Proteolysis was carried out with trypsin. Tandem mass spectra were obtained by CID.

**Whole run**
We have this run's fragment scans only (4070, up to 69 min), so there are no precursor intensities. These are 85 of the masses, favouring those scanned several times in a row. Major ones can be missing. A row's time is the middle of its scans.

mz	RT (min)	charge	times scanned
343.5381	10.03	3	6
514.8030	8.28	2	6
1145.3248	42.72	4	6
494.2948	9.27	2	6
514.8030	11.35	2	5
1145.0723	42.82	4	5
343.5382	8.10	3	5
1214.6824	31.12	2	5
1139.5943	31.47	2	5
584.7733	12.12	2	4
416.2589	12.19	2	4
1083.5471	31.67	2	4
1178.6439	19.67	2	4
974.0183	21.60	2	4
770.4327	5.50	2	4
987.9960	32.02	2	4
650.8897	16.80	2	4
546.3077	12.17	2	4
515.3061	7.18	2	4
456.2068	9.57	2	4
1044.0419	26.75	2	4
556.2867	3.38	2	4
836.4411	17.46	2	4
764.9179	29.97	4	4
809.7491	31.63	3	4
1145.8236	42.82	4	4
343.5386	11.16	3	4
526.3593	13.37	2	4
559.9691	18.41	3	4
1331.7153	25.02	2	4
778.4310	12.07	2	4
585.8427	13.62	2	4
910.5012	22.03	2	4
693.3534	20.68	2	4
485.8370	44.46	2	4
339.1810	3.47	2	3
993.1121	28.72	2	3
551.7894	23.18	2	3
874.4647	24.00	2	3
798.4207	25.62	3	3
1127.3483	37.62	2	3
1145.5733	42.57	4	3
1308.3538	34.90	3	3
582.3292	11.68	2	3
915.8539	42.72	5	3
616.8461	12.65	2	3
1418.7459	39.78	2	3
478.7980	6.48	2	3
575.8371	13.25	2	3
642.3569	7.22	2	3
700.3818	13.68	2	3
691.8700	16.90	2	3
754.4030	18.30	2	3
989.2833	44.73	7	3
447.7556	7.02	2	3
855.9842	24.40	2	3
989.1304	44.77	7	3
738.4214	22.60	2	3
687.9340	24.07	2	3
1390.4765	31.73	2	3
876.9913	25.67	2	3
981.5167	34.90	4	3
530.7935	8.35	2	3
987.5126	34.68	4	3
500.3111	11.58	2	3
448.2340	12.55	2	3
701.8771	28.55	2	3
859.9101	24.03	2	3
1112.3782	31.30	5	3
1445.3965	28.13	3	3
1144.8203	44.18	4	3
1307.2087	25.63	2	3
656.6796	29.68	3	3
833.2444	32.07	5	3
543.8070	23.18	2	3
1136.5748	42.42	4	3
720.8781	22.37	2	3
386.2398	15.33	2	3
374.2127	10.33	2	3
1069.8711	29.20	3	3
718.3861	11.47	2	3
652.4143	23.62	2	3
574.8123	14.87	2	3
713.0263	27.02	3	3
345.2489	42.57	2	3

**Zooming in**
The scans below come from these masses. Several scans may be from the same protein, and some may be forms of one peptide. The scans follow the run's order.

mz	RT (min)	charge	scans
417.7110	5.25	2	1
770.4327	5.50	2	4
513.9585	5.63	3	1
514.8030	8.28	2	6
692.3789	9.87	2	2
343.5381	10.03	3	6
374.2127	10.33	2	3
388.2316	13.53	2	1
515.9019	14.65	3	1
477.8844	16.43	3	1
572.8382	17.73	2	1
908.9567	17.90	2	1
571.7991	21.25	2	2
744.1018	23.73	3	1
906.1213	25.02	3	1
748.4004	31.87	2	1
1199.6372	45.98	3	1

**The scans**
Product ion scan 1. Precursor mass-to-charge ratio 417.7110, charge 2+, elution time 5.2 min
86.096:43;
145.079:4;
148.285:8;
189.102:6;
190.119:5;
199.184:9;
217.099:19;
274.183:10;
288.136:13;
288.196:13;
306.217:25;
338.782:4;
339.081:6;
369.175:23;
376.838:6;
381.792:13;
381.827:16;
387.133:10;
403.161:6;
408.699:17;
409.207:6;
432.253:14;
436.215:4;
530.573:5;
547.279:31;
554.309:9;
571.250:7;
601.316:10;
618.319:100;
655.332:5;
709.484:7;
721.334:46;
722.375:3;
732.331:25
Putative peptide: LCADASVR
Confidence: 99%
Interpreted peaks:
86.096:43 (immonium L/I);
145.079:4 (unassigned);
148.285:8 (unassigned);
189.102:6 (a2);
190.119:5 (unassigned);
199.184:9 (unassigned);
217.099:19 (b2);
274.183:10 (y2);
288.136:13 (b3);
288.196:13 (unassigned);
306.217:25 (unassigned);
338.782:4 (unassigned);
339.081:6 (unassigned);
369.175:23 (unassigned);
376.838:6 (unassigned);
381.792:13 (unassigned);
381.827:16 (unassigned);
387.133:10 (unassigned);
403.161:6 (b4);
408.699:17 (prec-H2O(2+));
409.207:6 (unassigned);
432.253:14 (y4);
436.215:4 (unassigned);
530.573:5 (unassigned);
547.279:31 (y5);
554.309:9 (unassigned);
571.250:7 (unassigned);
601.316:10 (unassigned);
618.319:100 (y6);
655.332:5 (unassigned);
709.484:7 (unassigned);
721.334:46 (y7);
722.375:3 (unassigned);
732.331:25 (unassigned)

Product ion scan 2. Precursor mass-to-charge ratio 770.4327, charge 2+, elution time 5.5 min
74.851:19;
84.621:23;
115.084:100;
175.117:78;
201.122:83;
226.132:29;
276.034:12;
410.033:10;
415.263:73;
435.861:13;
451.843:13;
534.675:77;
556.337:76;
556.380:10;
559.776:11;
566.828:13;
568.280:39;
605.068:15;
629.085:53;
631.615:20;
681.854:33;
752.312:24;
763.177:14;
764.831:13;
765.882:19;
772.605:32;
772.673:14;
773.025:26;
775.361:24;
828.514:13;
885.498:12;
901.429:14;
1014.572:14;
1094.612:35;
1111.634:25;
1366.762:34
Putative peptide: TVVEPADRNAAIKR
Confidence: 90%
Interpreted peaks:
74.851:19 (unassigned);
84.621:23 (unassigned);
115.084:100 (unassigned);
175.117:78 (y1);
201.122:83 (b2);
226.132:29 (unassigned);
276.034:12 (unassigned);
410.033:10 (unassigned);
415.263:73 (unassigned);
435.861:13 (unassigned);
451.843:13 (unassigned);
534.675:77 (unassigned);
556.337:76 (unassigned);
556.380:10 (unassigned);
559.776:11 (unassigned);
566.828:13 (unassigned);
568.280:39 (unassigned);
605.068:15 (unassigned);
629.085:53 (unassigned);
631.615:20 (unassigned);
681.854:33 (unassigned);
752.312:24 (unassigned);
763.177:14 (unassigned);
764.831:13 (unassigned);
765.882:19 (unassigned);
772.605:32 (unassigned);
772.673:14 (unassigned);
773.025:26 (unassigned);
775.361:24 (unassigned);
828.514:13 (y7);
885.498:12 (unassigned);
901.429:14 (unassigned);
1014.572:14 (y9);
1094.612:35 (y10-NH3);
1111.634:25 (y10);
1366.762:34 (unassigned)

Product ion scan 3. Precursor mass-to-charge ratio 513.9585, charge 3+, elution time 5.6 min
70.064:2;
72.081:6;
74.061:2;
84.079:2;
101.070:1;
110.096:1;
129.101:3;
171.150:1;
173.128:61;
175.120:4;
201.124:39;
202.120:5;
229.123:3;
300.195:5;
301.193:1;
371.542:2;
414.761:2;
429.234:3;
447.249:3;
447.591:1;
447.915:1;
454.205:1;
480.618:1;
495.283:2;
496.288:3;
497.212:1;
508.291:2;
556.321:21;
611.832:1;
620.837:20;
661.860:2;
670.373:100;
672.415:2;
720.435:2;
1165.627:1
Putative peptide: TVVEPADRNAAIKR
Confidence: 90%
Interpreted peaks:
70.064:2 (immonium P);
72.081:6 (immonium V);
74.061:2 (a1);
84.079:2 (unassigned);
101.070:1 (unassigned);
110.096:1 (unassigned);
129.101:3 (unassigned);
171.150:1 (unassigned);
173.128:61 (a2);
175.120:4 (y1);
201.124:39 (b2);
202.120:5 (unassigned);
229.123:3 (unassigned);
300.195:5 (b3);
301.193:1 (unassigned);
371.542:2 (unassigned);
414.761:2 (y7(2+));
429.234:3 (b4);
447.249:3 (unassigned);
447.591:1 (unassigned);
447.915:1 (unassigned);
454.205:1 (unassigned);
480.618:1 (unassigned);
495.283:2 (unassigned);
496.288:3 (unassigned);
497.212:1 (unassigned);
508.291:2 (unassigned);
556.321:21 (y10(2+));
611.832:1 (y11-H2O(2+));
620.837:20 (y11(2+));
661.860:2 (y12-NH3(2+));
670.373:100 (y12(2+));
672.415:2 (y6);
720.435:2 (unassigned);
1165.627:1 (unassigned)

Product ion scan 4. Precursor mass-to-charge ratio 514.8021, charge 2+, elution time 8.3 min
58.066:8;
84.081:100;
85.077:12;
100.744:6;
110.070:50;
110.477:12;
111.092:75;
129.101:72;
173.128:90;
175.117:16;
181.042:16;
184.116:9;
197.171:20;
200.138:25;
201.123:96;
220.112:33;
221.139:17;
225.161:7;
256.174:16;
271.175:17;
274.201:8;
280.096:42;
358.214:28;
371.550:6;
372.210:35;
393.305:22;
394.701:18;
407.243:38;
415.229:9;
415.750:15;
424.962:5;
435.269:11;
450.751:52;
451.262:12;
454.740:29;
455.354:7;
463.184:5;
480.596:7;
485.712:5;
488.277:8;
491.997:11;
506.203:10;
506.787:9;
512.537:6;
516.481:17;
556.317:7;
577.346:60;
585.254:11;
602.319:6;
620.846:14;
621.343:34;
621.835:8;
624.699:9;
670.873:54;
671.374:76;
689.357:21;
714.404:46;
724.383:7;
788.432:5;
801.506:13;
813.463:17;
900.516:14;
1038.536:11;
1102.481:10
Putative peptide: KSVHAAFIR
Confidence: 99%
Interpreted peaks:
58.066:8 (unassigned);
84.081:100 (immonium K-NH3);
85.077:12 (unassigned);
100.744:6 (unassigned);
110.070:50 (immonium H);
110.477:12 (unassigned);
111.092:75 (unassigned);
129.101:72 (unassigned);
173.128:90 (unassigned);
175.117:16 (y1);
181.042:16 (unassigned);
184.116:9 (unassigned);
197.171:20 (unassigned);
200.138:25 (unassigned);
201.123:96 (unassigned);
220.112:33 (unassigned);
221.139:17 (unassigned);
225.161:7 (unassigned);
256.174:16 (unassigned);
271.175:17 (y2-NH3);
274.201:8 (unassigned);
280.096:42 (unassigned);
358.214:28 (unassigned);
371.550:6 (unassigned);
372.210:35 (unassigned);
393.305:22 (unassigned);
394.701:18 (unassigned);
407.243:38 (y7(2+));
415.229:9 (unassigned);
415.750:15 (unassigned);
424.962:5 (unassigned);
435.269:11 (y3);
450.751:52 (y8(2+));
451.262:12 (unassigned);
454.740:29 (unassigned);
455.354:7 (unassigned);
463.184:5 (unassigned);
480.596:7 (unassigned);
485.712:5 (unassigned);
488.277:8 (unassigned);
491.997:11 (unassigned);
506.203:10 (unassigned);
506.787:9 (unassigned);
512.537:6 (unassigned);
516.481:17 (unassigned);
556.317:7 (unassigned);
577.346:60 (y5);
585.254:11 (unassigned);
602.319:6 (unassigned);
620.846:14 (unassigned);
621.343:34 (unassigned);
621.835:8 (unassigned);
624.699:9 (unassigned);
670.873:54 (unassigned);
671.374:76 (unassigned);
689.357:21 (unassigned);
714.404:46 (y6);
724.383:7 (b7-NH3);
788.432:5 (unassigned);
801.506:13 (unassigned);
813.463:17 (y7);
900.516:14 (y8);
1038.536:11 (unassigned);
1102.481:10 (unassigned)

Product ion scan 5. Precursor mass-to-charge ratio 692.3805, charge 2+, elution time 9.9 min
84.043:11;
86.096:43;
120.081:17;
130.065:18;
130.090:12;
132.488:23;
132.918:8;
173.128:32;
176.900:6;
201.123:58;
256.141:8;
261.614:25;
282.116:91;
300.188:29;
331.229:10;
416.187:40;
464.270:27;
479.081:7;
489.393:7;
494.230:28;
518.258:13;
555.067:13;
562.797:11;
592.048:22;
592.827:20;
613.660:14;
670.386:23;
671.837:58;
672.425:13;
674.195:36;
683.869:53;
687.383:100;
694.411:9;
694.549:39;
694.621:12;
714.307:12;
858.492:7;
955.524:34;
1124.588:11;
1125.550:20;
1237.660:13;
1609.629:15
Against scan 2, this peptide measures about 156.10 Da lighter. The peaks in common include that scan's b2. Moved by the same mass: scan 2's y7 to 672.425 (y6 here), y10 to 955.524 (y9 here).
Putative peptide: TVVEPADRNAAIK
Confidence: 99%
Interpreted peaks:
84.043:11 (unassigned);
86.096:43 (immonium L/I);
120.081:17 (unassigned);
130.065:18 (unassigned);
130.090:12 (unassigned);
132.488:23 (unassigned);
132.918:8 (unassigned);
173.128:32 (a2);
176.900:6 (unassigned);
201.123:58 (b2);
256.141:8 (unassigned);
261.614:25 (unassigned);
282.116:91 (unassigned);
300.188:29 (b3);
331.229:10 (y3);
416.187:40 (unassigned);
464.270:27 (unassigned);
479.081:7 (unassigned);
489.393:7 (unassigned);
494.230:28 (unassigned);
518.258:13 (b10-H2O(2+));
555.067:13 (unassigned);
562.797:11 (b11(2+));
592.048:22 (unassigned);
592.827:20 (unassigned);
613.660:14 (unassigned);
670.386:23 (unassigned);
671.837:58 (unassigned);
672.425:13 (y6);
674.195:36 (unassigned);
683.869:53 (prec-NH3(2+));
687.383:100 (unassigned);
694.411:9 (unassigned);
694.549:39 (unassigned);
694.621:12 (unassigned);
714.307:12 (unassigned);
858.492:7 (y8);
955.524:34 (y9);
1124.588:11 (b11);
1125.550:20 (unassigned);
1237.660:13 (b12);
1609.629:15 (unassigned)

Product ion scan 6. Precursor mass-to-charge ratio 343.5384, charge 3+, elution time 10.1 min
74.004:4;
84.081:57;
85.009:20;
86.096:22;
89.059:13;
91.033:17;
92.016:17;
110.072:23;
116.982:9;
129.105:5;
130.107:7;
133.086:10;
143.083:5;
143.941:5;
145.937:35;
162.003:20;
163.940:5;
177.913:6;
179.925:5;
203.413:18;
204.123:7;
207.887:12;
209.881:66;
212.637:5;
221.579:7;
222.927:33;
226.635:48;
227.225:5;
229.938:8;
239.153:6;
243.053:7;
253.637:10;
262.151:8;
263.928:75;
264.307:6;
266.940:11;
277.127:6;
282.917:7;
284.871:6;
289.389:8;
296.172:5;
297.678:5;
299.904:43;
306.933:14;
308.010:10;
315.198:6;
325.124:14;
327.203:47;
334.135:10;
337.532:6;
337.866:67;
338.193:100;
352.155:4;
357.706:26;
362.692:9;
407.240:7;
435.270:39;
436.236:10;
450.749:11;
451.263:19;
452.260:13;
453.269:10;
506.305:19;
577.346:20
The same neutral mass as scan 4, in a different charge state, but 2 min later. Recurring here: that scan's y3, y5, y7(2+) and y8(2+).
Putative peptide: KSVHAAFIR
Confidence: 99%
Interpreted peaks:
74.004:4 (unassigned);
84.081:57 (immonium K-NH3);
85.009:20 (unassigned);
86.096:22 (immonium L/I);
89.059:13 (unassigned);
91.033:17 (unassigned);
92.016:17 (unassigned);
110.072:23 (immonium H);
116.982:9 (unassigned);
129.105:5 (unassigned);
130.107:7 (unassigned);
133.086:10 (unassigned);
143.083:5 (unassigned);
143.941:5 (unassigned);
145.937:35 (unassigned);
162.003:20 (unassigned);
163.940:5 (unassigned);
177.913:6 (unassigned);
179.925:5 (unassigned);
203.413:18 (unassigned);
204.123:7 (unassigned);
207.887:12 (unassigned);
209.881:66 (unassigned);
212.637:5 (unassigned);
221.579:7 (unassigned);
222.927:33 (unassigned);
226.635:48 (b4(2+));
227.225:5 (unassigned);
229.938:8 (unassigned);
239.153:6 (unassigned);
243.053:7 (unassigned);
253.637:10 (b5-NH3(2+));
262.151:8 (b5(2+));
263.928:75 (unassigned);
264.307:6 (unassigned);
266.940:11 (unassigned);
277.127:6 (unassigned);
282.917:7 (unassigned);
284.871:6 (unassigned);
289.389:8 (unassigned);
296.172:5 (unassigned);
297.678:5 (unassigned);
299.904:43 (unassigned);
306.933:14 (unassigned);
308.010:10 (unassigned);
315.198:6 (b3);
325.124:14 (unassigned);
327.203:47 (unassigned);
334.135:10 (unassigned);
337.532:6 (prec-H2O(3+));
337.866:67 (prec-NH3(3+));
338.193:100 (unassigned);
352.155:4 (unassigned);
357.706:26 (y6(2+));
362.692:9 (b7-NH3(2+));
407.240:7 (y7(2+));
435.270:39 (y3);
436.236:10 (unassigned);
450.749:11 (y8(2+));
451.263:19 (unassigned);
452.260:13 (b4);
453.269:10 (unassigned);
506.305:19 (y4);
577.346:20 (y5)

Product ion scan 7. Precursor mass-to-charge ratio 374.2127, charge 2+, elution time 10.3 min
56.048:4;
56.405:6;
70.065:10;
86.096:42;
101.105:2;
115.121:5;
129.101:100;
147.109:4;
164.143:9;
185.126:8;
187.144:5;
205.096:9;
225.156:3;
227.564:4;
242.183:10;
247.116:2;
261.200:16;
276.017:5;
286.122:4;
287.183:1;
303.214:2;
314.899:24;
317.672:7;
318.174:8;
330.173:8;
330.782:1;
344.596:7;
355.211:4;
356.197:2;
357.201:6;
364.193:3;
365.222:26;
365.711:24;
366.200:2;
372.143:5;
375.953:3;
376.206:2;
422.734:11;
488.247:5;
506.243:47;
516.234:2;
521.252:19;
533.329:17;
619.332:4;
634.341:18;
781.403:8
Putative peptide: KLGMGNK
Confidence: 85%
Interpreted peaks:
56.048:4 (unassigned);
56.405:6 (unassigned);
70.065:10 (unassigned);
86.096:42 (immonium L/I);
101.105:2 (unassigned);
115.121:5 (unassigned);
129.101:100 (y1-H2O);
147.109:4 (unassigned);
164.143:9 (unassigned);
185.126:8 (unassigned);
187.144:5 (unassigned);
205.096:9 (unassigned);
225.156:3 (b2-NH3);
227.564:4 (unassigned);
242.183:10 (b2);
247.116:2 (unassigned);
261.200:16 (unassigned);
276.017:5 (unassigned);
286.122:4 (unassigned);
287.183:1 (unassigned);
303.214:2 (unassigned);
314.899:24 (unassigned);
317.672:7 (unassigned);
318.174:8 (y3);
330.173:8 (unassigned);
330.782:1 (unassigned);
344.596:7 (unassigned);
355.211:4 (unassigned);
356.197:2 (unassigned);
357.201:6 (unassigned);
364.193:3 (unassigned);
365.222:26 (unassigned);
365.711:24 (unassigned);
366.200:2 (unassigned);
372.143:5 (unassigned);
375.953:3 (unassigned);
376.206:2 (unassigned);
422.734:11 (unassigned);
488.247:5 (unassigned);
506.243:47 (y5);
516.234:2 (unassigned);
521.252:19 (unassigned);
533.329:17 (unassigned);
619.332:4 (y6);
634.341:18 (unassigned);
781.403:8 (unassigned)

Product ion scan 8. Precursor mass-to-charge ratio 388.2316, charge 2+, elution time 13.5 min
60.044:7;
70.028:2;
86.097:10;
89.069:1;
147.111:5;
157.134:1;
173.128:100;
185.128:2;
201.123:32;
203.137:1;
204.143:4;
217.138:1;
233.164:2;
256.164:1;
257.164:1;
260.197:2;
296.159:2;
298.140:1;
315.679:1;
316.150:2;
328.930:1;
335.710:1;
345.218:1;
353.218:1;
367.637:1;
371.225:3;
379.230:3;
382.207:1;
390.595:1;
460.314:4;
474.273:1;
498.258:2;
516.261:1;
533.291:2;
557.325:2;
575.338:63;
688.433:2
Putative peptide: SIDTVIK
Confidence: 60%
Interpreted peaks:
60.044:7 (a1);
70.028:2 (unassigned);
86.097:10 (immonium L/I);
89.069:1 (unassigned);
147.111:5 (y1);
157.134:1 (unassigned);
173.128:100 (a2);
185.128:2 (unassigned);
201.123:32 (b2);
203.137:1 (unassigned);
204.143:4 (unassigned);
217.138:1 (unassigned);
233.164:2 (unassigned);
256.164:1 (unassigned);
257.164:1 (unassigned);
260.197:2 (y2);
296.159:2 (unassigned);
298.140:1 (b3-H2O);
315.679:1 (unassigned);
316.150:2 (b3);
328.930:1 (unassigned);
335.710:1 (y6-H2O(2+));
345.218:1 (unassigned);
353.218:1 (unassigned);
367.637:1 (unassigned);
371.225:3 (unassigned);
379.230:3 (prec-H2O(2+));
382.207:1 (unassigned);
390.595:1 (unassigned);
460.314:4 (y4);
474.273:1 (unassigned);
498.258:2 (b5-H2O);
516.261:1 (b5);
533.291:2 (unassigned);
557.325:2 (y5-H2O);
575.338:63 (y5);
688.433:2 (y6)

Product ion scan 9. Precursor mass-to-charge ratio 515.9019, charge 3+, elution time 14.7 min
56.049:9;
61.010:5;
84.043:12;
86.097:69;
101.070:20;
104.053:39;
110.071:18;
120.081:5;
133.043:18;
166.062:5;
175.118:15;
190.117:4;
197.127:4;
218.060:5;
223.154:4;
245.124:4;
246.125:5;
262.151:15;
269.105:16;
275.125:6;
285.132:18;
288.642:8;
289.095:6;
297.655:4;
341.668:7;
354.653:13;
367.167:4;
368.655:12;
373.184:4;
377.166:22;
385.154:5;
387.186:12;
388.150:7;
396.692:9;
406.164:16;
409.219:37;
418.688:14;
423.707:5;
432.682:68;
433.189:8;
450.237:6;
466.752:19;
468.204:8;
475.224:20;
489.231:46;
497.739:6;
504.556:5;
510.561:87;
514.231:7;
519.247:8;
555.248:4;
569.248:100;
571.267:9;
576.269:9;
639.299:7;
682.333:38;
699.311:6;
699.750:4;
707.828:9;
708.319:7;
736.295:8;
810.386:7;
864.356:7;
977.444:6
Putative peptide: MHHIGC(cam)QLC(cam)FSR
Confidence: 99%
Interpreted peaks:
56.049:9 (unassigned);
61.010:5 (unassigned);
84.043:12 (immonium Q-NH3);
86.097:69 (immonium L/I);
101.070:20 (immonium Q);
104.053:39 (immonium M);
110.071:18 (immonium H);
120.081:5 (immonium F);
133.043:18 (immonium C(cam));
166.062:5 (unassigned);
175.118:15 (y1);
190.117:4 (unassigned);
197.127:4 (unassigned);
218.060:5 (int(GC(cam)));
223.154:4 (unassigned);
245.124:4 (y2-NH3);
246.125:5 (unassigned);
262.151:15 (y2);
269.105:16 (b2);
275.125:6 (int(HH));
285.132:18 (y4(2+));
288.642:8 (b5(2+));
289.095:6 (int(C(cam)Q));
297.655:4 (unassigned);
341.668:7 (y5(2+));
354.653:13 (unassigned);
367.167:4 (unassigned);
368.655:12 (b6(2+));
373.184:4 (unassigned);
377.166:22 (unassigned);
385.154:5 (unassigned);
387.186:12 (unassigned);
388.150:7 (b3-H2O);
396.692:9 (y6-H2O(2+));
406.164:16 (b3);
409.219:37 (y3);
418.688:14 (unassigned);
423.707:5 (unassigned);
432.682:68 (b7(2+));
433.189:8 (unassigned);
450.237:6 (unassigned);
466.752:19 (unassigned);
468.204:8 (int(HIGC(cam)));
475.224:20 (unassigned);
489.231:46 (b8(2+));
497.739:6 (unassigned);
504.556:5 (unassigned);
510.561:87 (unassigned);
514.231:7 (y8(2+));
519.247:8 (b4);
555.248:4 (unassigned);
569.248:100 (y4);
571.267:9 (unassigned);
576.269:9 (b5);
639.299:7 (y10(2+));
682.333:38 (y5);
699.311:6 (y11-NH3(2+));
699.750:4 (unassigned);
707.828:9 (y11(2+));
708.319:7 (unassigned);
736.295:8 (b6);
810.386:7 (y6);
864.356:7 (b7);
977.444:6 (b8)

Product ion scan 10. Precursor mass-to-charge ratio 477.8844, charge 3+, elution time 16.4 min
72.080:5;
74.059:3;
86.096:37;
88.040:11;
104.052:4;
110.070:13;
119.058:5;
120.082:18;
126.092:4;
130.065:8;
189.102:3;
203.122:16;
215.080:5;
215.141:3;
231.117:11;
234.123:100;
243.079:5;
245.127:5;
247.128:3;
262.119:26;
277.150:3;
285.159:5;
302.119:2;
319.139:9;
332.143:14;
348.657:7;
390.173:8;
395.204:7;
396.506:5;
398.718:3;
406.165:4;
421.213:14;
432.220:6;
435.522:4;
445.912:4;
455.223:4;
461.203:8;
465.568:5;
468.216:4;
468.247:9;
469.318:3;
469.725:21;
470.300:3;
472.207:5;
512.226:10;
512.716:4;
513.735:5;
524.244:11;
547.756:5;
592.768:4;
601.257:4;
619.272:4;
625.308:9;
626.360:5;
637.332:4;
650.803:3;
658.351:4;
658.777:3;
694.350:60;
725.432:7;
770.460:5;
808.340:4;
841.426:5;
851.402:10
Putative peptide: MHHIGCQLCFSR
Confidence: 35%
Interpreted peaks:
72.080:5 (unassigned);
74.059:3 (unassigned);
86.096:37 (immonium L/I);
88.040:11 (unassigned);
104.052:4 (immonium M);
110.070:13 (immonium H);
119.058:5 (unassigned);
120.082:18 (immonium F);
126.092:4 (unassigned);
130.065:8 (unassigned);
189.102:3 (unassigned);
203.122:16 (unassigned);
215.080:5 (unassigned);
215.141:3 (unassigned);
231.117:11 (unassigned);
234.123:100 (unassigned);
243.079:5 (unassigned);
245.127:5 (y2-NH3);
247.128:3 (unassigned);
262.119:26 (unassigned);
277.150:3 (unassigned);
285.159:5 (unassigned);
302.119:2 (unassigned);
319.139:9 (unassigned);
332.143:14 (unassigned);
348.657:7 (unassigned);
390.173:8 (unassigned);
395.204:7 (unassigned);
396.506:5 (unassigned);
398.718:3 (unassigned);
406.165:4 (b3);
421.213:14 (unassigned);
432.220:6 (unassigned);
435.522:4 (unassigned);
445.912:4 (unassigned);
455.223:4 (unassigned);
461.203:8 (unassigned);
465.568:5 (unassigned);
468.216:4 (unassigned);
468.247:9 (unassigned);
469.318:3 (unassigned);
469.725:21 (unassigned);
470.300:3 (unassigned);
472.207:5 (prec-NH3(3+));
512.226:10 (y4);
512.716:4 (unassigned);
513.735:5 (unassigned);
524.244:11 (unassigned);
547.756:5 (unassigned);
592.768:4 (unassigned);
601.257:4 (unassigned);
619.272:4 (unassigned);
625.308:9 (y5);
626.360:5 (unassigned);
637.332:4 (unassigned);
650.803:3 (y11(2+));
658.351:4 (unassigned);
658.777:3 (unassigned);
694.350:60 (unassigned);
725.432:7 (unassigned);
770.460:5 (unassigned);
808.340:4 (unassigned);
841.426:5 (unassigned);
851.402:10 (unassigned)

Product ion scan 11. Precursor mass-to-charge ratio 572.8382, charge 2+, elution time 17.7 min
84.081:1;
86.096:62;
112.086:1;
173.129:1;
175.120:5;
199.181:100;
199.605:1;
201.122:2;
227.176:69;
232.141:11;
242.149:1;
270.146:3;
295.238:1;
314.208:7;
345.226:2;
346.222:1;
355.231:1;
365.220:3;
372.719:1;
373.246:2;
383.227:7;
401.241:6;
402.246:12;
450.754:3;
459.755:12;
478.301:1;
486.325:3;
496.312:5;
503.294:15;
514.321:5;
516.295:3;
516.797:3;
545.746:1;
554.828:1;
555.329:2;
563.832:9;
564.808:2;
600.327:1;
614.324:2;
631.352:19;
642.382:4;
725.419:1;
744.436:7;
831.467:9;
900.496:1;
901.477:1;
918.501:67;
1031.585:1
Putative peptide: LISSLQTGIGR
Confidence: 99%
Interpreted peaks:
84.081:1 (unassigned);
86.096:62 (immonium L/I);
112.086:1 (immonium R-NH3);
173.129:1 (int(IS-CO));
175.120:5 (y1);
199.181:100 (a2);
199.605:1 (unassigned);
201.122:2 (int(IS));
227.176:69 (b2);
232.141:11 (y2);
242.149:1 (int(LQ));
270.146:3 (unassigned);
295.238:1 (unassigned);
314.208:7 (b3);
345.226:2 (y3);
346.222:1 (unassigned);
355.231:1 (unassigned);
365.220:3 (unassigned);
372.719:1 (y7(2+));
373.246:2 (a4);
383.227:7 (b4-H2O);
401.241:6 (b4);
402.246:12 (y4);
450.754:3 (y9-H2O(2+));
459.755:12 (y9(2+));
478.301:1 (unassigned);
486.325:3 (a5);
496.312:5 (b5-H2O);
503.294:15 (y5);
514.321:5 (b5);
516.295:3 (y10(2+));
516.797:3 (y10(2+) M+1);
545.746:1 (unassigned);
554.828:1 (unassigned);
555.329:2 (unassigned);
563.832:9 (prec-H2O(2+));
564.808:2 (unassigned);
600.327:1 (unassigned);
614.324:2 (y6-NH3);
631.352:19 (y6);
642.382:4 (b6);
725.419:1 (b7-H2O);
744.436:7 (y7);
831.467:9 (y8);
900.496:1 (y9-H2O);
901.477:1 (y9-NH3);
918.501:67 (y9);
1031.585:1 (y10)

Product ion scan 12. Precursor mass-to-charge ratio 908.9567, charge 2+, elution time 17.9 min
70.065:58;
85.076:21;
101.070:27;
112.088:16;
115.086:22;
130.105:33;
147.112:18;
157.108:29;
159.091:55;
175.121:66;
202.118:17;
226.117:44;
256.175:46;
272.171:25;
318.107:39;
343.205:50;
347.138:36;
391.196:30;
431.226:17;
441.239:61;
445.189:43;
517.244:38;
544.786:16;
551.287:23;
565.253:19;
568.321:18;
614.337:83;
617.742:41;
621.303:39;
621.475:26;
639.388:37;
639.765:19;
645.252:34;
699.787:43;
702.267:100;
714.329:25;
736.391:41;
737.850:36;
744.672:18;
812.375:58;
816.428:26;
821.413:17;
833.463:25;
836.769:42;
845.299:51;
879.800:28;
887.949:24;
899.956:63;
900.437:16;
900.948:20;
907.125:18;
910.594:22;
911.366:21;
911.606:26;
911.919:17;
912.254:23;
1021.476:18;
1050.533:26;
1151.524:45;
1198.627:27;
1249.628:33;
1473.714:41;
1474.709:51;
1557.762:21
Putative peptide: VRSPQVEEYN(deam)GVWPR
Confidence: 95%
Interpreted peaks:
70.065:58 (immonium P);
85.076:21 (unassigned);
101.070:27 (immonium Q);
112.088:16 (immonium R-NH3);
115.086:22 (unassigned);
130.105:33 (unassigned);
147.112:18 (unassigned);
157.108:29 (y1-H2O);
159.091:55 (immonium W);
175.121:66 (y1);
202.118:17 (unassigned);
226.117:44 (unassigned);
256.175:46 (b2);
272.171:25 (y2);
318.107:39 (unassigned);
343.205:50 (b3);
347.138:36 (unassigned);
391.196:30 (unassigned);
431.226:17 (unassigned);
441.239:61 (unassigned);
445.189:43 (unassigned);
517.244:38 (unassigned);
544.786:16 (unassigned);
551.287:23 (b5-NH3);
565.253:19 (unassigned);
568.321:18 (b5);
614.337:83 (y5);
617.742:41 (unassigned);
621.303:39 (unassigned);
621.475:26 (unassigned);
639.388:37 (unassigned);
639.765:19 (unassigned);
645.252:34 (unassigned);
699.787:43 (unassigned);
702.267:100 (unassigned);
714.329:25 (unassigned);
736.391:41 (unassigned);
737.850:36 (y12(2+));
744.672:18 (unassigned);
812.375:58 (unassigned);
816.428:26 (unassigned);
821.413:17 (unassigned);
833.463:25 (unassigned);
836.769:42 (unassigned);
845.299:51 (unassigned);
879.800:28 (unassigned);
887.949:24 (unassigned);
899.956:63 (prec-H2O(2+));
900.437:16 (prec-NH3(2+));
900.948:20 (unassigned);
907.125:18 (unassigned);
910.594:22 (unassigned);
911.366:21 (unassigned);
911.606:26 (unassigned);
911.919:17 (unassigned);
912.254:23 (unassigned);
1021.476:18 (y8);
1050.533:26 (unassigned);
1151.524:45 (unassigned);
1198.627:27 (unassigned);
1249.628:33 (unassigned);
1473.714:41 (unassigned);
1474.709:51 (y12);
1557.762:21 (unassigned)

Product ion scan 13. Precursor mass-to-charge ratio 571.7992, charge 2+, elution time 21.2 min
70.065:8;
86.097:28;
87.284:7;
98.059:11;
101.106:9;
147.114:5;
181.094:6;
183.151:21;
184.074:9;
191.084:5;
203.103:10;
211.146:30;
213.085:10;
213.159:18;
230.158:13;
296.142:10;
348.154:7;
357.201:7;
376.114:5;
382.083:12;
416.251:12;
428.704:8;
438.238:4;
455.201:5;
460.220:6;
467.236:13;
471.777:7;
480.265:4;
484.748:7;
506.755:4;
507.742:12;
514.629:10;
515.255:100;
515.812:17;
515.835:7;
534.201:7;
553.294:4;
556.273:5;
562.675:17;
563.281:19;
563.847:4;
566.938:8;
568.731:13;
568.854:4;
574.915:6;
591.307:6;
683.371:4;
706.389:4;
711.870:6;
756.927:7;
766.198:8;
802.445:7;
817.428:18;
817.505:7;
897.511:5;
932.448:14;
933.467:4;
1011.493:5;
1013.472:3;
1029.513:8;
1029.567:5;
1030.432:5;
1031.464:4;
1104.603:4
Putative peptide: KNESGTKYSK at M+1
Confidence: 30%
Source protein: 5'-nucleotidase, cytosolic IB (NT5C1B, F7AJ59), if the peptide is right
Interpreted peaks:
70.065:8 (unassigned);
86.097:28 (unassigned);
87.284:7 (unassigned);
98.059:11 (unassigned);
101.106:9 (a1);
147.114:5 (y1);
181.094:6 (unassigned);
183.151:21 (unassigned);
184.074:9 (unassigned);
191.084:5 (unassigned);
203.103:10 (unassigned);
211.146:30 (unassigned);
213.085:10 (unassigned);
213.159:18 (unassigned);
230.158:13 (unassigned);
296.142:10 (unassigned);
348.154:7 (unassigned);
357.201:7 (unassigned);
376.114:5 (unassigned);
382.083:12 (unassigned);
416.251:12 (unassigned);
428.704:8 (unassigned);
438.238:4 (unassigned);
455.201:5 (unassigned);
460.220:6 (unassigned);
467.236:13 (unassigned);
471.777:7 (unassigned);
480.265:4 (unassigned);
484.748:7 (unassigned);
506.755:4 (unassigned);
507.742:12 (unassigned);
514.629:10 (unassigned);
515.255:100 (unassigned);
515.812:17 (unassigned);
515.835:7 (unassigned);
534.201:7 (unassigned);
553.294:4 (unassigned);
556.273:5 (unassigned);
562.675:17 (unassigned);
563.281:19 (unassigned);
563.847:4 (unassigned);
566.938:8 (unassigned);
568.731:13 (unassigned);
568.854:4 (unassigned);
574.915:6 (unassigned);
591.307:6 (unassigned);
683.371:4 (y6);
706.389:4 (unassigned);
711.870:6 (unassigned);
756.927:7 (unassigned);
766.198:8 (unassigned);
802.445:7 (unassigned);
817.428:18 (unassigned);
817.505:7 (unassigned);
897.511:5 (unassigned);
932.448:14 (unassigned);
933.467:4 (unassigned);
1011.493:5 (unassigned);
1013.472:3 (y9);
1029.513:8 (unassigned);
1029.567:5 (unassigned);
1030.432:5 (unassigned);
1031.464:4 (unassigned);
1104.603:4 (unassigned)

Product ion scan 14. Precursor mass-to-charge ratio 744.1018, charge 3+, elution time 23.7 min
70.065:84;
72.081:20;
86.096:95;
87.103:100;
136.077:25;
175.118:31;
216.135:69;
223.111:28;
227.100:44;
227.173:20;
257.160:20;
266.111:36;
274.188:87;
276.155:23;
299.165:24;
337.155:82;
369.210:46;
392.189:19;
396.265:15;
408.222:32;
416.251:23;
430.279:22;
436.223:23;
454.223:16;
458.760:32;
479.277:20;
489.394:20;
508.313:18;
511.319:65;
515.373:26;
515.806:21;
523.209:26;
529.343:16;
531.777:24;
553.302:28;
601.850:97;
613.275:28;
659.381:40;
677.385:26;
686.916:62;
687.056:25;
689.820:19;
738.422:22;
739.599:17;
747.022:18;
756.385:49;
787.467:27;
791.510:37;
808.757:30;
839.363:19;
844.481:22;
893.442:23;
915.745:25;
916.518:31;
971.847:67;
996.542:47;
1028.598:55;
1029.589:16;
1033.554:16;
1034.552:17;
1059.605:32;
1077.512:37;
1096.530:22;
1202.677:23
Putative peptide: LSSKLEISGLPENAYLLKVR
Confidence: 90%
Interpreted peaks:
70.065:84 (immonium P);
72.081:20 (immonium V);
86.096:95 (immonium L/I);
87.103:100 (unassigned);
136.077:25 (immonium Y);
175.118:31 (y1);
216.135:69 (unassigned);
223.111:28 (unassigned);
227.100:44 (unassigned);
227.173:20 (unassigned);
257.160:20 (y2-NH3);
266.111:36 (unassigned);
274.188:87 (y2);
276.155:23 (unassigned);
299.165:24 (unassigned);
337.155:82 (unassigned);
369.210:46 (unassigned);
392.189:19 (unassigned);
396.265:15 (y6(2+));
408.222:32 (unassigned);
416.251:23 (b4);
430.279:22 (unassigned);
436.223:23 (unassigned);
454.223:16 (unassigned);
458.760:32 (unassigned);
479.277:20 (unassigned);
489.394:20 (unassigned);
508.313:18 (unassigned);
511.319:65 (b5-H2O);
515.373:26 (y4);
515.806:21 (unassigned);
523.209:26 (unassigned);
529.343:16 (b5);
531.777:24 (unassigned);
553.302:28 (unassigned);
601.850:97 (y10(2+));
613.275:28 (unassigned);
659.381:40 (unassigned);
677.385:26 (unassigned);
686.916:62 (unassigned);
687.056:25 (unassigned);
689.820:19 (unassigned);
738.422:22 (prec-NH3(3+));
739.599:17 (unassigned);
747.022:18 (unassigned);
756.385:49 (unassigned);
787.467:27 (unassigned);
791.510:37 (y6);
808.757:30 (unassigned);
839.363:19 (unassigned);
844.481:22 (unassigned);
893.442:23 (unassigned);
915.745:25 (unassigned);
916.518:31 (unassigned);
971.847:67 (unassigned);
996.542:47 (unassigned);
1028.598:55 (b10);
1029.589:16 (unassigned);
1033.554:16 (unassigned);
1034.552:17 (unassigned);
1059.605:32 (unassigned);
1077.512:37 (unassigned);
1096.530:22 (unassigned);
1202.677:23 (y10)

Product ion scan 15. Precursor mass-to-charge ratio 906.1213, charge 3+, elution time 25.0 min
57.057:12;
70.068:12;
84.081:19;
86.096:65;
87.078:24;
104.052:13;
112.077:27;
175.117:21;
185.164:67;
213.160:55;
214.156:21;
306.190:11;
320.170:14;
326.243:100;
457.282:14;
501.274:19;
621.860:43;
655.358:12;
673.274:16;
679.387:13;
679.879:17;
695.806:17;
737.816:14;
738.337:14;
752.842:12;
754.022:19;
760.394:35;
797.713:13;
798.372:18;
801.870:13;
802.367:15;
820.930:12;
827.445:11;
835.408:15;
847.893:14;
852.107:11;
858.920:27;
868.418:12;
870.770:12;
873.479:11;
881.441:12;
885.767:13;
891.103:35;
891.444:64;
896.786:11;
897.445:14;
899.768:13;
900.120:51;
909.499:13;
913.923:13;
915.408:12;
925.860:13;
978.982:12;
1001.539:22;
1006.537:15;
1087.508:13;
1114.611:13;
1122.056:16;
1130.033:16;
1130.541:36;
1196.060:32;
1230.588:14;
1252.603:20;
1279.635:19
Putative peptide: IVLMPVH(ox)TDADIDKIQLEIQAGSR + a calcium ion in place of two protons (+37.947 Da) (site open)
Confidence: 25%
Alternatives: IVLMP(ox)VHTDADIDKIQLEIQAGSR and a calcium ion in place of two protons (+37.947 Da), position not fixed by the fragments 10%
Interpreted peaks for the leading candidate:
57.057:12 (unassigned);
70.068:12 (immonium P);
84.081:19 (immonium K-NH3);
86.096:65 (immonium L/I);
87.078:24 (unassigned);
104.052:13 (immonium M);
112.077:27 (unassigned);
175.117:21 (y1);
185.164:67 (a2);
213.160:55 (b2);
214.156:21 (unassigned);
306.190:11 (unassigned);
320.170:14 (unassigned);
326.243:100 (b3);
457.282:14 (b4);
501.274:19 (y9(2+));
621.860:43 (y11(2+));
655.358:12 (unassigned);
673.274:16 (unassigned);
679.387:13 (y12(2+));
679.879:17 (unassigned);
695.806:17 (unassigned);
737.816:14 (unassigned);
738.337:14 (unassigned);
752.842:12 (unassigned);
754.022:19 (unassigned);
760.394:35 (y7);
797.713:13 (y21(3+));
798.372:18 (unassigned);
801.870:13 (b14(2+));
802.367:15 (b14(2+) M+1);
820.930:12 (unassigned);
827.445:11 (unassigned);
835.408:15 (y22(3+));
847.893:14 (unassigned);
852.107:11 (unassigned);
858.920:27 (unassigned);
868.418:12 (unassigned);
870.770:12 (unassigned);
873.479:11 (y8);
881.441:12 (unassigned);
885.767:13 (unassigned);
891.103:35 (unassigned);
891.444:64 (unassigned);
896.786:11 (unassigned);
897.445:14 (unassigned);
899.768:13 (unassigned);
900.120:51 (prec-H2O(3+));
909.499:13 (unassigned);
913.923:13 (b16-NH3(2+));
915.408:12 (unassigned);
925.860:13 (unassigned);
978.982:12 (b17(2+));
1001.539:22 (y9);
1006.537:15 (unassigned);
1087.508:13 (unassigned);
1114.611:13 (y10);
1122.056:16 (y20-NH3(2+));
1130.033:16 (unassigned);
1130.541:36 (y20(2+));
1196.060:32 (y21(2+));
1230.588:14 (unassigned);
1252.603:20 (y22(2+));
1279.635:19 (unassigned)

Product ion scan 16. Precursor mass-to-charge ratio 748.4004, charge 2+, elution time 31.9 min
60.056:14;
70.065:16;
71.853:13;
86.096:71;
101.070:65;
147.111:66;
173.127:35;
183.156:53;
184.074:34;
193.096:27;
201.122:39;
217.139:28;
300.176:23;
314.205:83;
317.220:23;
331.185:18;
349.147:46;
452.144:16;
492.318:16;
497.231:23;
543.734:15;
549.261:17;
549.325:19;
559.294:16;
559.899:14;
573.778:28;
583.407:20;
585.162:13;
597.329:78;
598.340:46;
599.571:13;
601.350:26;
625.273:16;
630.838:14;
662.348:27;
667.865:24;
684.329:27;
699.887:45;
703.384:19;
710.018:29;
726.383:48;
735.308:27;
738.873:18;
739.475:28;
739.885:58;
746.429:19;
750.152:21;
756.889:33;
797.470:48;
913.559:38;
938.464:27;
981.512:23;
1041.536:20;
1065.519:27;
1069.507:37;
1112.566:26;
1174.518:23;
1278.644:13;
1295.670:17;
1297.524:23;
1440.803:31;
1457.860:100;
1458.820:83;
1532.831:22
Putative peptide: TVLIMELINNVAK with a calcium ion in place of two protons (+37.947 Da) (unlocalised)
Confidence: 90%
Source protein: ATP synthase subunit beta (ATP5F1B, F6U187)
Interpreted peaks:
60.056:14 (unassigned);
70.065:16 (unassigned);
71.853:13 (unassigned);
86.096:71 (immonium L/I);
101.070:65 (unassigned);
147.111:66 (y1);
173.127:35 (a2);
183.156:53 (unassigned);
184.074:34 (unassigned);
193.096:27 (unassigned);
201.122:39 (b2);
217.139:28 (unassigned);
300.176:23 (unassigned);
314.205:83 (b3);
317.220:23 (y3);
331.185:18 (unassigned);
349.147:46 (unassigned);
452.144:16 (unassigned);
492.318:16 (unassigned);
497.231:23 (unassigned);
543.734:15 (unassigned);
549.261:17 (unassigned);
549.325:19 (unassigned);
559.294:16 (unassigned);
559.899:14 (unassigned);
573.778:28 (unassigned);
583.407:20 (unassigned);
585.162:13 (unassigned);
597.329:78 (unassigned);
598.340:46 (unassigned);
599.571:13 (unassigned);
601.350:26 (unassigned);
625.273:16 (unassigned);
630.838:14 (unassigned);
662.348:27 (unassigned);
667.865:24 (unassigned);
684.329:27 (unassigned);
699.887:45 (unassigned);
703.384:19 (unassigned);
710.018:29 (unassigned);
726.383:48 (unassigned);
735.308:27 (unassigned);
738.873:18 (unassigned);
739.475:28 (unassigned);
739.885:58 (prec-NH3(2+));
746.429:19 (unassigned);
750.152:21 (unassigned);
756.889:33 (unassigned);
797.470:48 (unassigned);
913.559:38 (unassigned);
938.464:27 (y8);
981.512:23 (unassigned);
1041.536:20 (unassigned);
1065.519:27 (b9);
1069.507:37 (y9);
1112.566:26 (unassigned);
1174.518:23 (unassigned);
1278.644:13 (b11);
1295.670:17 (y11);
1297.524:23 (unassigned);
1440.803:31 (unassigned);
1457.860:100 (unassigned);
1458.820:83 (unassigned);
1532.831:22 (unassigned)

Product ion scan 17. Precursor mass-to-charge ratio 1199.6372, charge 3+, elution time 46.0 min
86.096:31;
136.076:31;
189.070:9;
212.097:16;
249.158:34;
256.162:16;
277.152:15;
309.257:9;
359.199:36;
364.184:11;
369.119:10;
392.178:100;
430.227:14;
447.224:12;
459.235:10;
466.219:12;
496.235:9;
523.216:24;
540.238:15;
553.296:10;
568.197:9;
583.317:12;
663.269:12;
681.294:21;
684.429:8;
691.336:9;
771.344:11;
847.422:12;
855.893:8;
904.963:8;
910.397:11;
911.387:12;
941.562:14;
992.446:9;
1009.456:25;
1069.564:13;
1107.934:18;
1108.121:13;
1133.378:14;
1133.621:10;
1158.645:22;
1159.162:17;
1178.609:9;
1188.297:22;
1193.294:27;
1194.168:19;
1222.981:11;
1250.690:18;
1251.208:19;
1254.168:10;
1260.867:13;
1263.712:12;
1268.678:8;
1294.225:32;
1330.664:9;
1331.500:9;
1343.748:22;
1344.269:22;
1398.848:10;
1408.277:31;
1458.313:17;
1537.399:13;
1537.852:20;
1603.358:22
Putative peptide: YLDMGTTQVSLATIESILMMTLELEKLVLPSR at M+1
Confidence: 85%
Source protein: LRRC37A/B like protein 1 C-terminal domain-containing protein (LOC100063851, A0A9L0T5T2)
Interpreted peaks:
86.096:31 (immonium L/I);
136.076:31 (immonium Y);
189.070:9 (int(MG));
212.097:16 (unassigned);
249.158:34 (a2);
256.162:16 (unassigned);
277.152:15 (b2);
309.257:9 (unassigned);
359.199:36 (y3);
364.184:11 (a3);
369.119:10 (unassigned);
392.178:100 (b3);
430.227:14 (int(TTQV));
447.224:12 (unassigned);
459.235:10 (unassigned);
466.219:12 (unassigned);
496.235:9 (unassigned);
523.216:24 (b4);
540.238:15 (unassigned);
553.296:10 (unassigned);
568.197:9 (unassigned);
583.317:12 (unassigned);
663.269:12 (b6-H2O);
681.294:21 (b6);
684.429:8 (y6);
691.336:9 (unassigned);
771.344:11 (unassigned);
847.422:12 (unassigned);
855.893:8 (unassigned);
904.963:8 (unassigned);
910.397:11 (b8);
911.387:12 (unassigned);
941.562:14 (y8);
992.446:9 (b9-NH3);
1009.456:25 (b9);
1069.564:13 (unassigned);
1107.934:18 (unassigned);
1108.121:13 (y19(2+));
1133.378:14 (unassigned);
1133.621:10 (unassigned);
1158.645:22 (y20(2+));
1159.162:17 (unassigned);
1178.609:9 (unassigned);
1188.297:22 (unassigned);
1193.294:27 (prec-H2O(3+));
1194.168:19 (y21(2+));
1222.981:11 (unassigned);
1250.690:18 (y22(2+));
1251.208:19 (unassigned);
1254.168:10 (unassigned);
1260.867:13 (unassigned);
1263.712:12 (unassigned);
1268.678:8 (unassigned);
1294.225:32 (y23(2+));
1330.664:9 (unassigned);
1331.500:9 (unassigned);
1343.748:22 (y24(2+));
1344.269:22 (unassigned);
1398.848:10 (unassigned);
1408.277:31 (unassigned);
1458.313:17 (y26(2+));
1537.399:13 (unassigned);
1537.852:20 (unassigned);
1603.358:22 (unassigned)

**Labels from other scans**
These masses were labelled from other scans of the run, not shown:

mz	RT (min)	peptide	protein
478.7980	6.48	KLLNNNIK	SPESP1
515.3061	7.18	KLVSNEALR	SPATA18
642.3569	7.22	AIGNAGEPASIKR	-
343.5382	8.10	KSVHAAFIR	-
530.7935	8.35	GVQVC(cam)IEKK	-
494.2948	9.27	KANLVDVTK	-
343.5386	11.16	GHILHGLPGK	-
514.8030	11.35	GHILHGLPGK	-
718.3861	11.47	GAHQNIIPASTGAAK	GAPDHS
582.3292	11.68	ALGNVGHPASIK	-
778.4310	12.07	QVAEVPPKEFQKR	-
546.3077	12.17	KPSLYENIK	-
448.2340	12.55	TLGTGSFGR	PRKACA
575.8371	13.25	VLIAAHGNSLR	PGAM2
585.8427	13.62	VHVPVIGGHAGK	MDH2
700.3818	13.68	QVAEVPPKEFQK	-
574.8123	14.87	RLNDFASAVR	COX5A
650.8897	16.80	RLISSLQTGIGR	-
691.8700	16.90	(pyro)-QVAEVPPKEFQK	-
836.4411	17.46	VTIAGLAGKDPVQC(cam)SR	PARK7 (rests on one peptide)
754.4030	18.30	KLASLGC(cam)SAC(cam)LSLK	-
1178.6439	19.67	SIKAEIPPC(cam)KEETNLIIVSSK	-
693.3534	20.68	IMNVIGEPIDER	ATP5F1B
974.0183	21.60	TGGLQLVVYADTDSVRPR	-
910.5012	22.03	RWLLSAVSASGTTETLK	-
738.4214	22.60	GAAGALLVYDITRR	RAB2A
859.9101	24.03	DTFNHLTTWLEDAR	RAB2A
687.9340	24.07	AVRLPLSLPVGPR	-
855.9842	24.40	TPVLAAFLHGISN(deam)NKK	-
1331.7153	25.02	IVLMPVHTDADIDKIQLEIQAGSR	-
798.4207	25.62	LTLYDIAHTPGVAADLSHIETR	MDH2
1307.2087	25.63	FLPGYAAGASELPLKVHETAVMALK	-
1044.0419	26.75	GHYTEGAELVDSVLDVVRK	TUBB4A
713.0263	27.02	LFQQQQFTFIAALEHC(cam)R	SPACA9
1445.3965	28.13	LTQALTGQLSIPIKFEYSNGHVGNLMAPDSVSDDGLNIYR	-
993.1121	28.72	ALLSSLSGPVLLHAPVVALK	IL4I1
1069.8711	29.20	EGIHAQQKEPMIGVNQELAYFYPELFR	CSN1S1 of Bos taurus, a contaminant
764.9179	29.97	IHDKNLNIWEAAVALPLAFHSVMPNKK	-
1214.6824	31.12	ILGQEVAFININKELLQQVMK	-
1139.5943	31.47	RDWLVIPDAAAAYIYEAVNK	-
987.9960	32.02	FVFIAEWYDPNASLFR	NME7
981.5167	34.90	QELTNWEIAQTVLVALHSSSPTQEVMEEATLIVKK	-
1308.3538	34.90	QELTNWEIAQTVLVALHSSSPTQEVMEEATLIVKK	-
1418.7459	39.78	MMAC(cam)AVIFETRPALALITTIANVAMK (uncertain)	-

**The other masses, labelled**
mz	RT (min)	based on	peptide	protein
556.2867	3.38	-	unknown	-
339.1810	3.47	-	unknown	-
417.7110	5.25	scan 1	LCADASVR	-
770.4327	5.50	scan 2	TVVEPADRNAAIKR	-
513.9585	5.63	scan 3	TVVEPADRNAAIKR	-
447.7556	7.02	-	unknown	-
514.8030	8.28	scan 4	KSVHAAFIR	-
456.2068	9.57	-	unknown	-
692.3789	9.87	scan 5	TVVEPADRNAAIK	-
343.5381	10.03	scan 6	KSVHAAFIR	-
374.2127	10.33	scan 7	KLGMGNK	-
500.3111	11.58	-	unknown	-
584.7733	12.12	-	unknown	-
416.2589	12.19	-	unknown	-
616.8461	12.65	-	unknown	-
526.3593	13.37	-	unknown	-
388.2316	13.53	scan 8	SIDTVIK (uncertain)	-
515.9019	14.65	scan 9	MHHIGC(cam)QLC(cam)FSR	-
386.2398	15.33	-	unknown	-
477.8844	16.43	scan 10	MHHIGCQLCFSR (only a guess)	-
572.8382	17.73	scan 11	LISSLQTGIGR	-
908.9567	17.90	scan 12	VRSPQVEEYN(deam)GVWPR	-
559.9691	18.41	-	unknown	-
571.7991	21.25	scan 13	KNESGTKYSK at M+1 (only a guess)	NT5C1B, if the peptide is right
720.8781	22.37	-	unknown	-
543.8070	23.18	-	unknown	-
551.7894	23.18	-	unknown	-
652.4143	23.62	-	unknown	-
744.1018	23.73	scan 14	LSSKLEISGLPENAYLLKVR	-
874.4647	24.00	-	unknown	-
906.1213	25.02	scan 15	IVLMPVH(ox)TDADIDKIQLEIQAGSR plus a calcium ion in place of two protons (+37.947 Da), site not determined (only a guess)	-
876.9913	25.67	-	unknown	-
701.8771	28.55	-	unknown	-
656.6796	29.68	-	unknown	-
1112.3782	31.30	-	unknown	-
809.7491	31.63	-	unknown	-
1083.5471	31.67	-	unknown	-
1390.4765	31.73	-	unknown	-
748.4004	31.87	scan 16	TVLIMELINNVAK with a calcium ion in place of two protons (+37.947 Da) (unlocalised)	ATP5F1B
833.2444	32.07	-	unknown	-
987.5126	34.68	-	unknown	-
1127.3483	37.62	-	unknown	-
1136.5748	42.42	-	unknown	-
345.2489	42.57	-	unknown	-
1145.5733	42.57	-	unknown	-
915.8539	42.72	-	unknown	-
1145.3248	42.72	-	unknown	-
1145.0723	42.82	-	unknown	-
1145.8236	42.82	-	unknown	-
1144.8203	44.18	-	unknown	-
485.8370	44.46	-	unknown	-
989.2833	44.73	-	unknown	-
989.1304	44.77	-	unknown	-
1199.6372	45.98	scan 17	YLDMGTTQVSLATIESILMMTLELEKLVLPSR at M+1	LRRC37A/B like protein 1 C-terminal domain-containing protein (A0A9L0T5T2)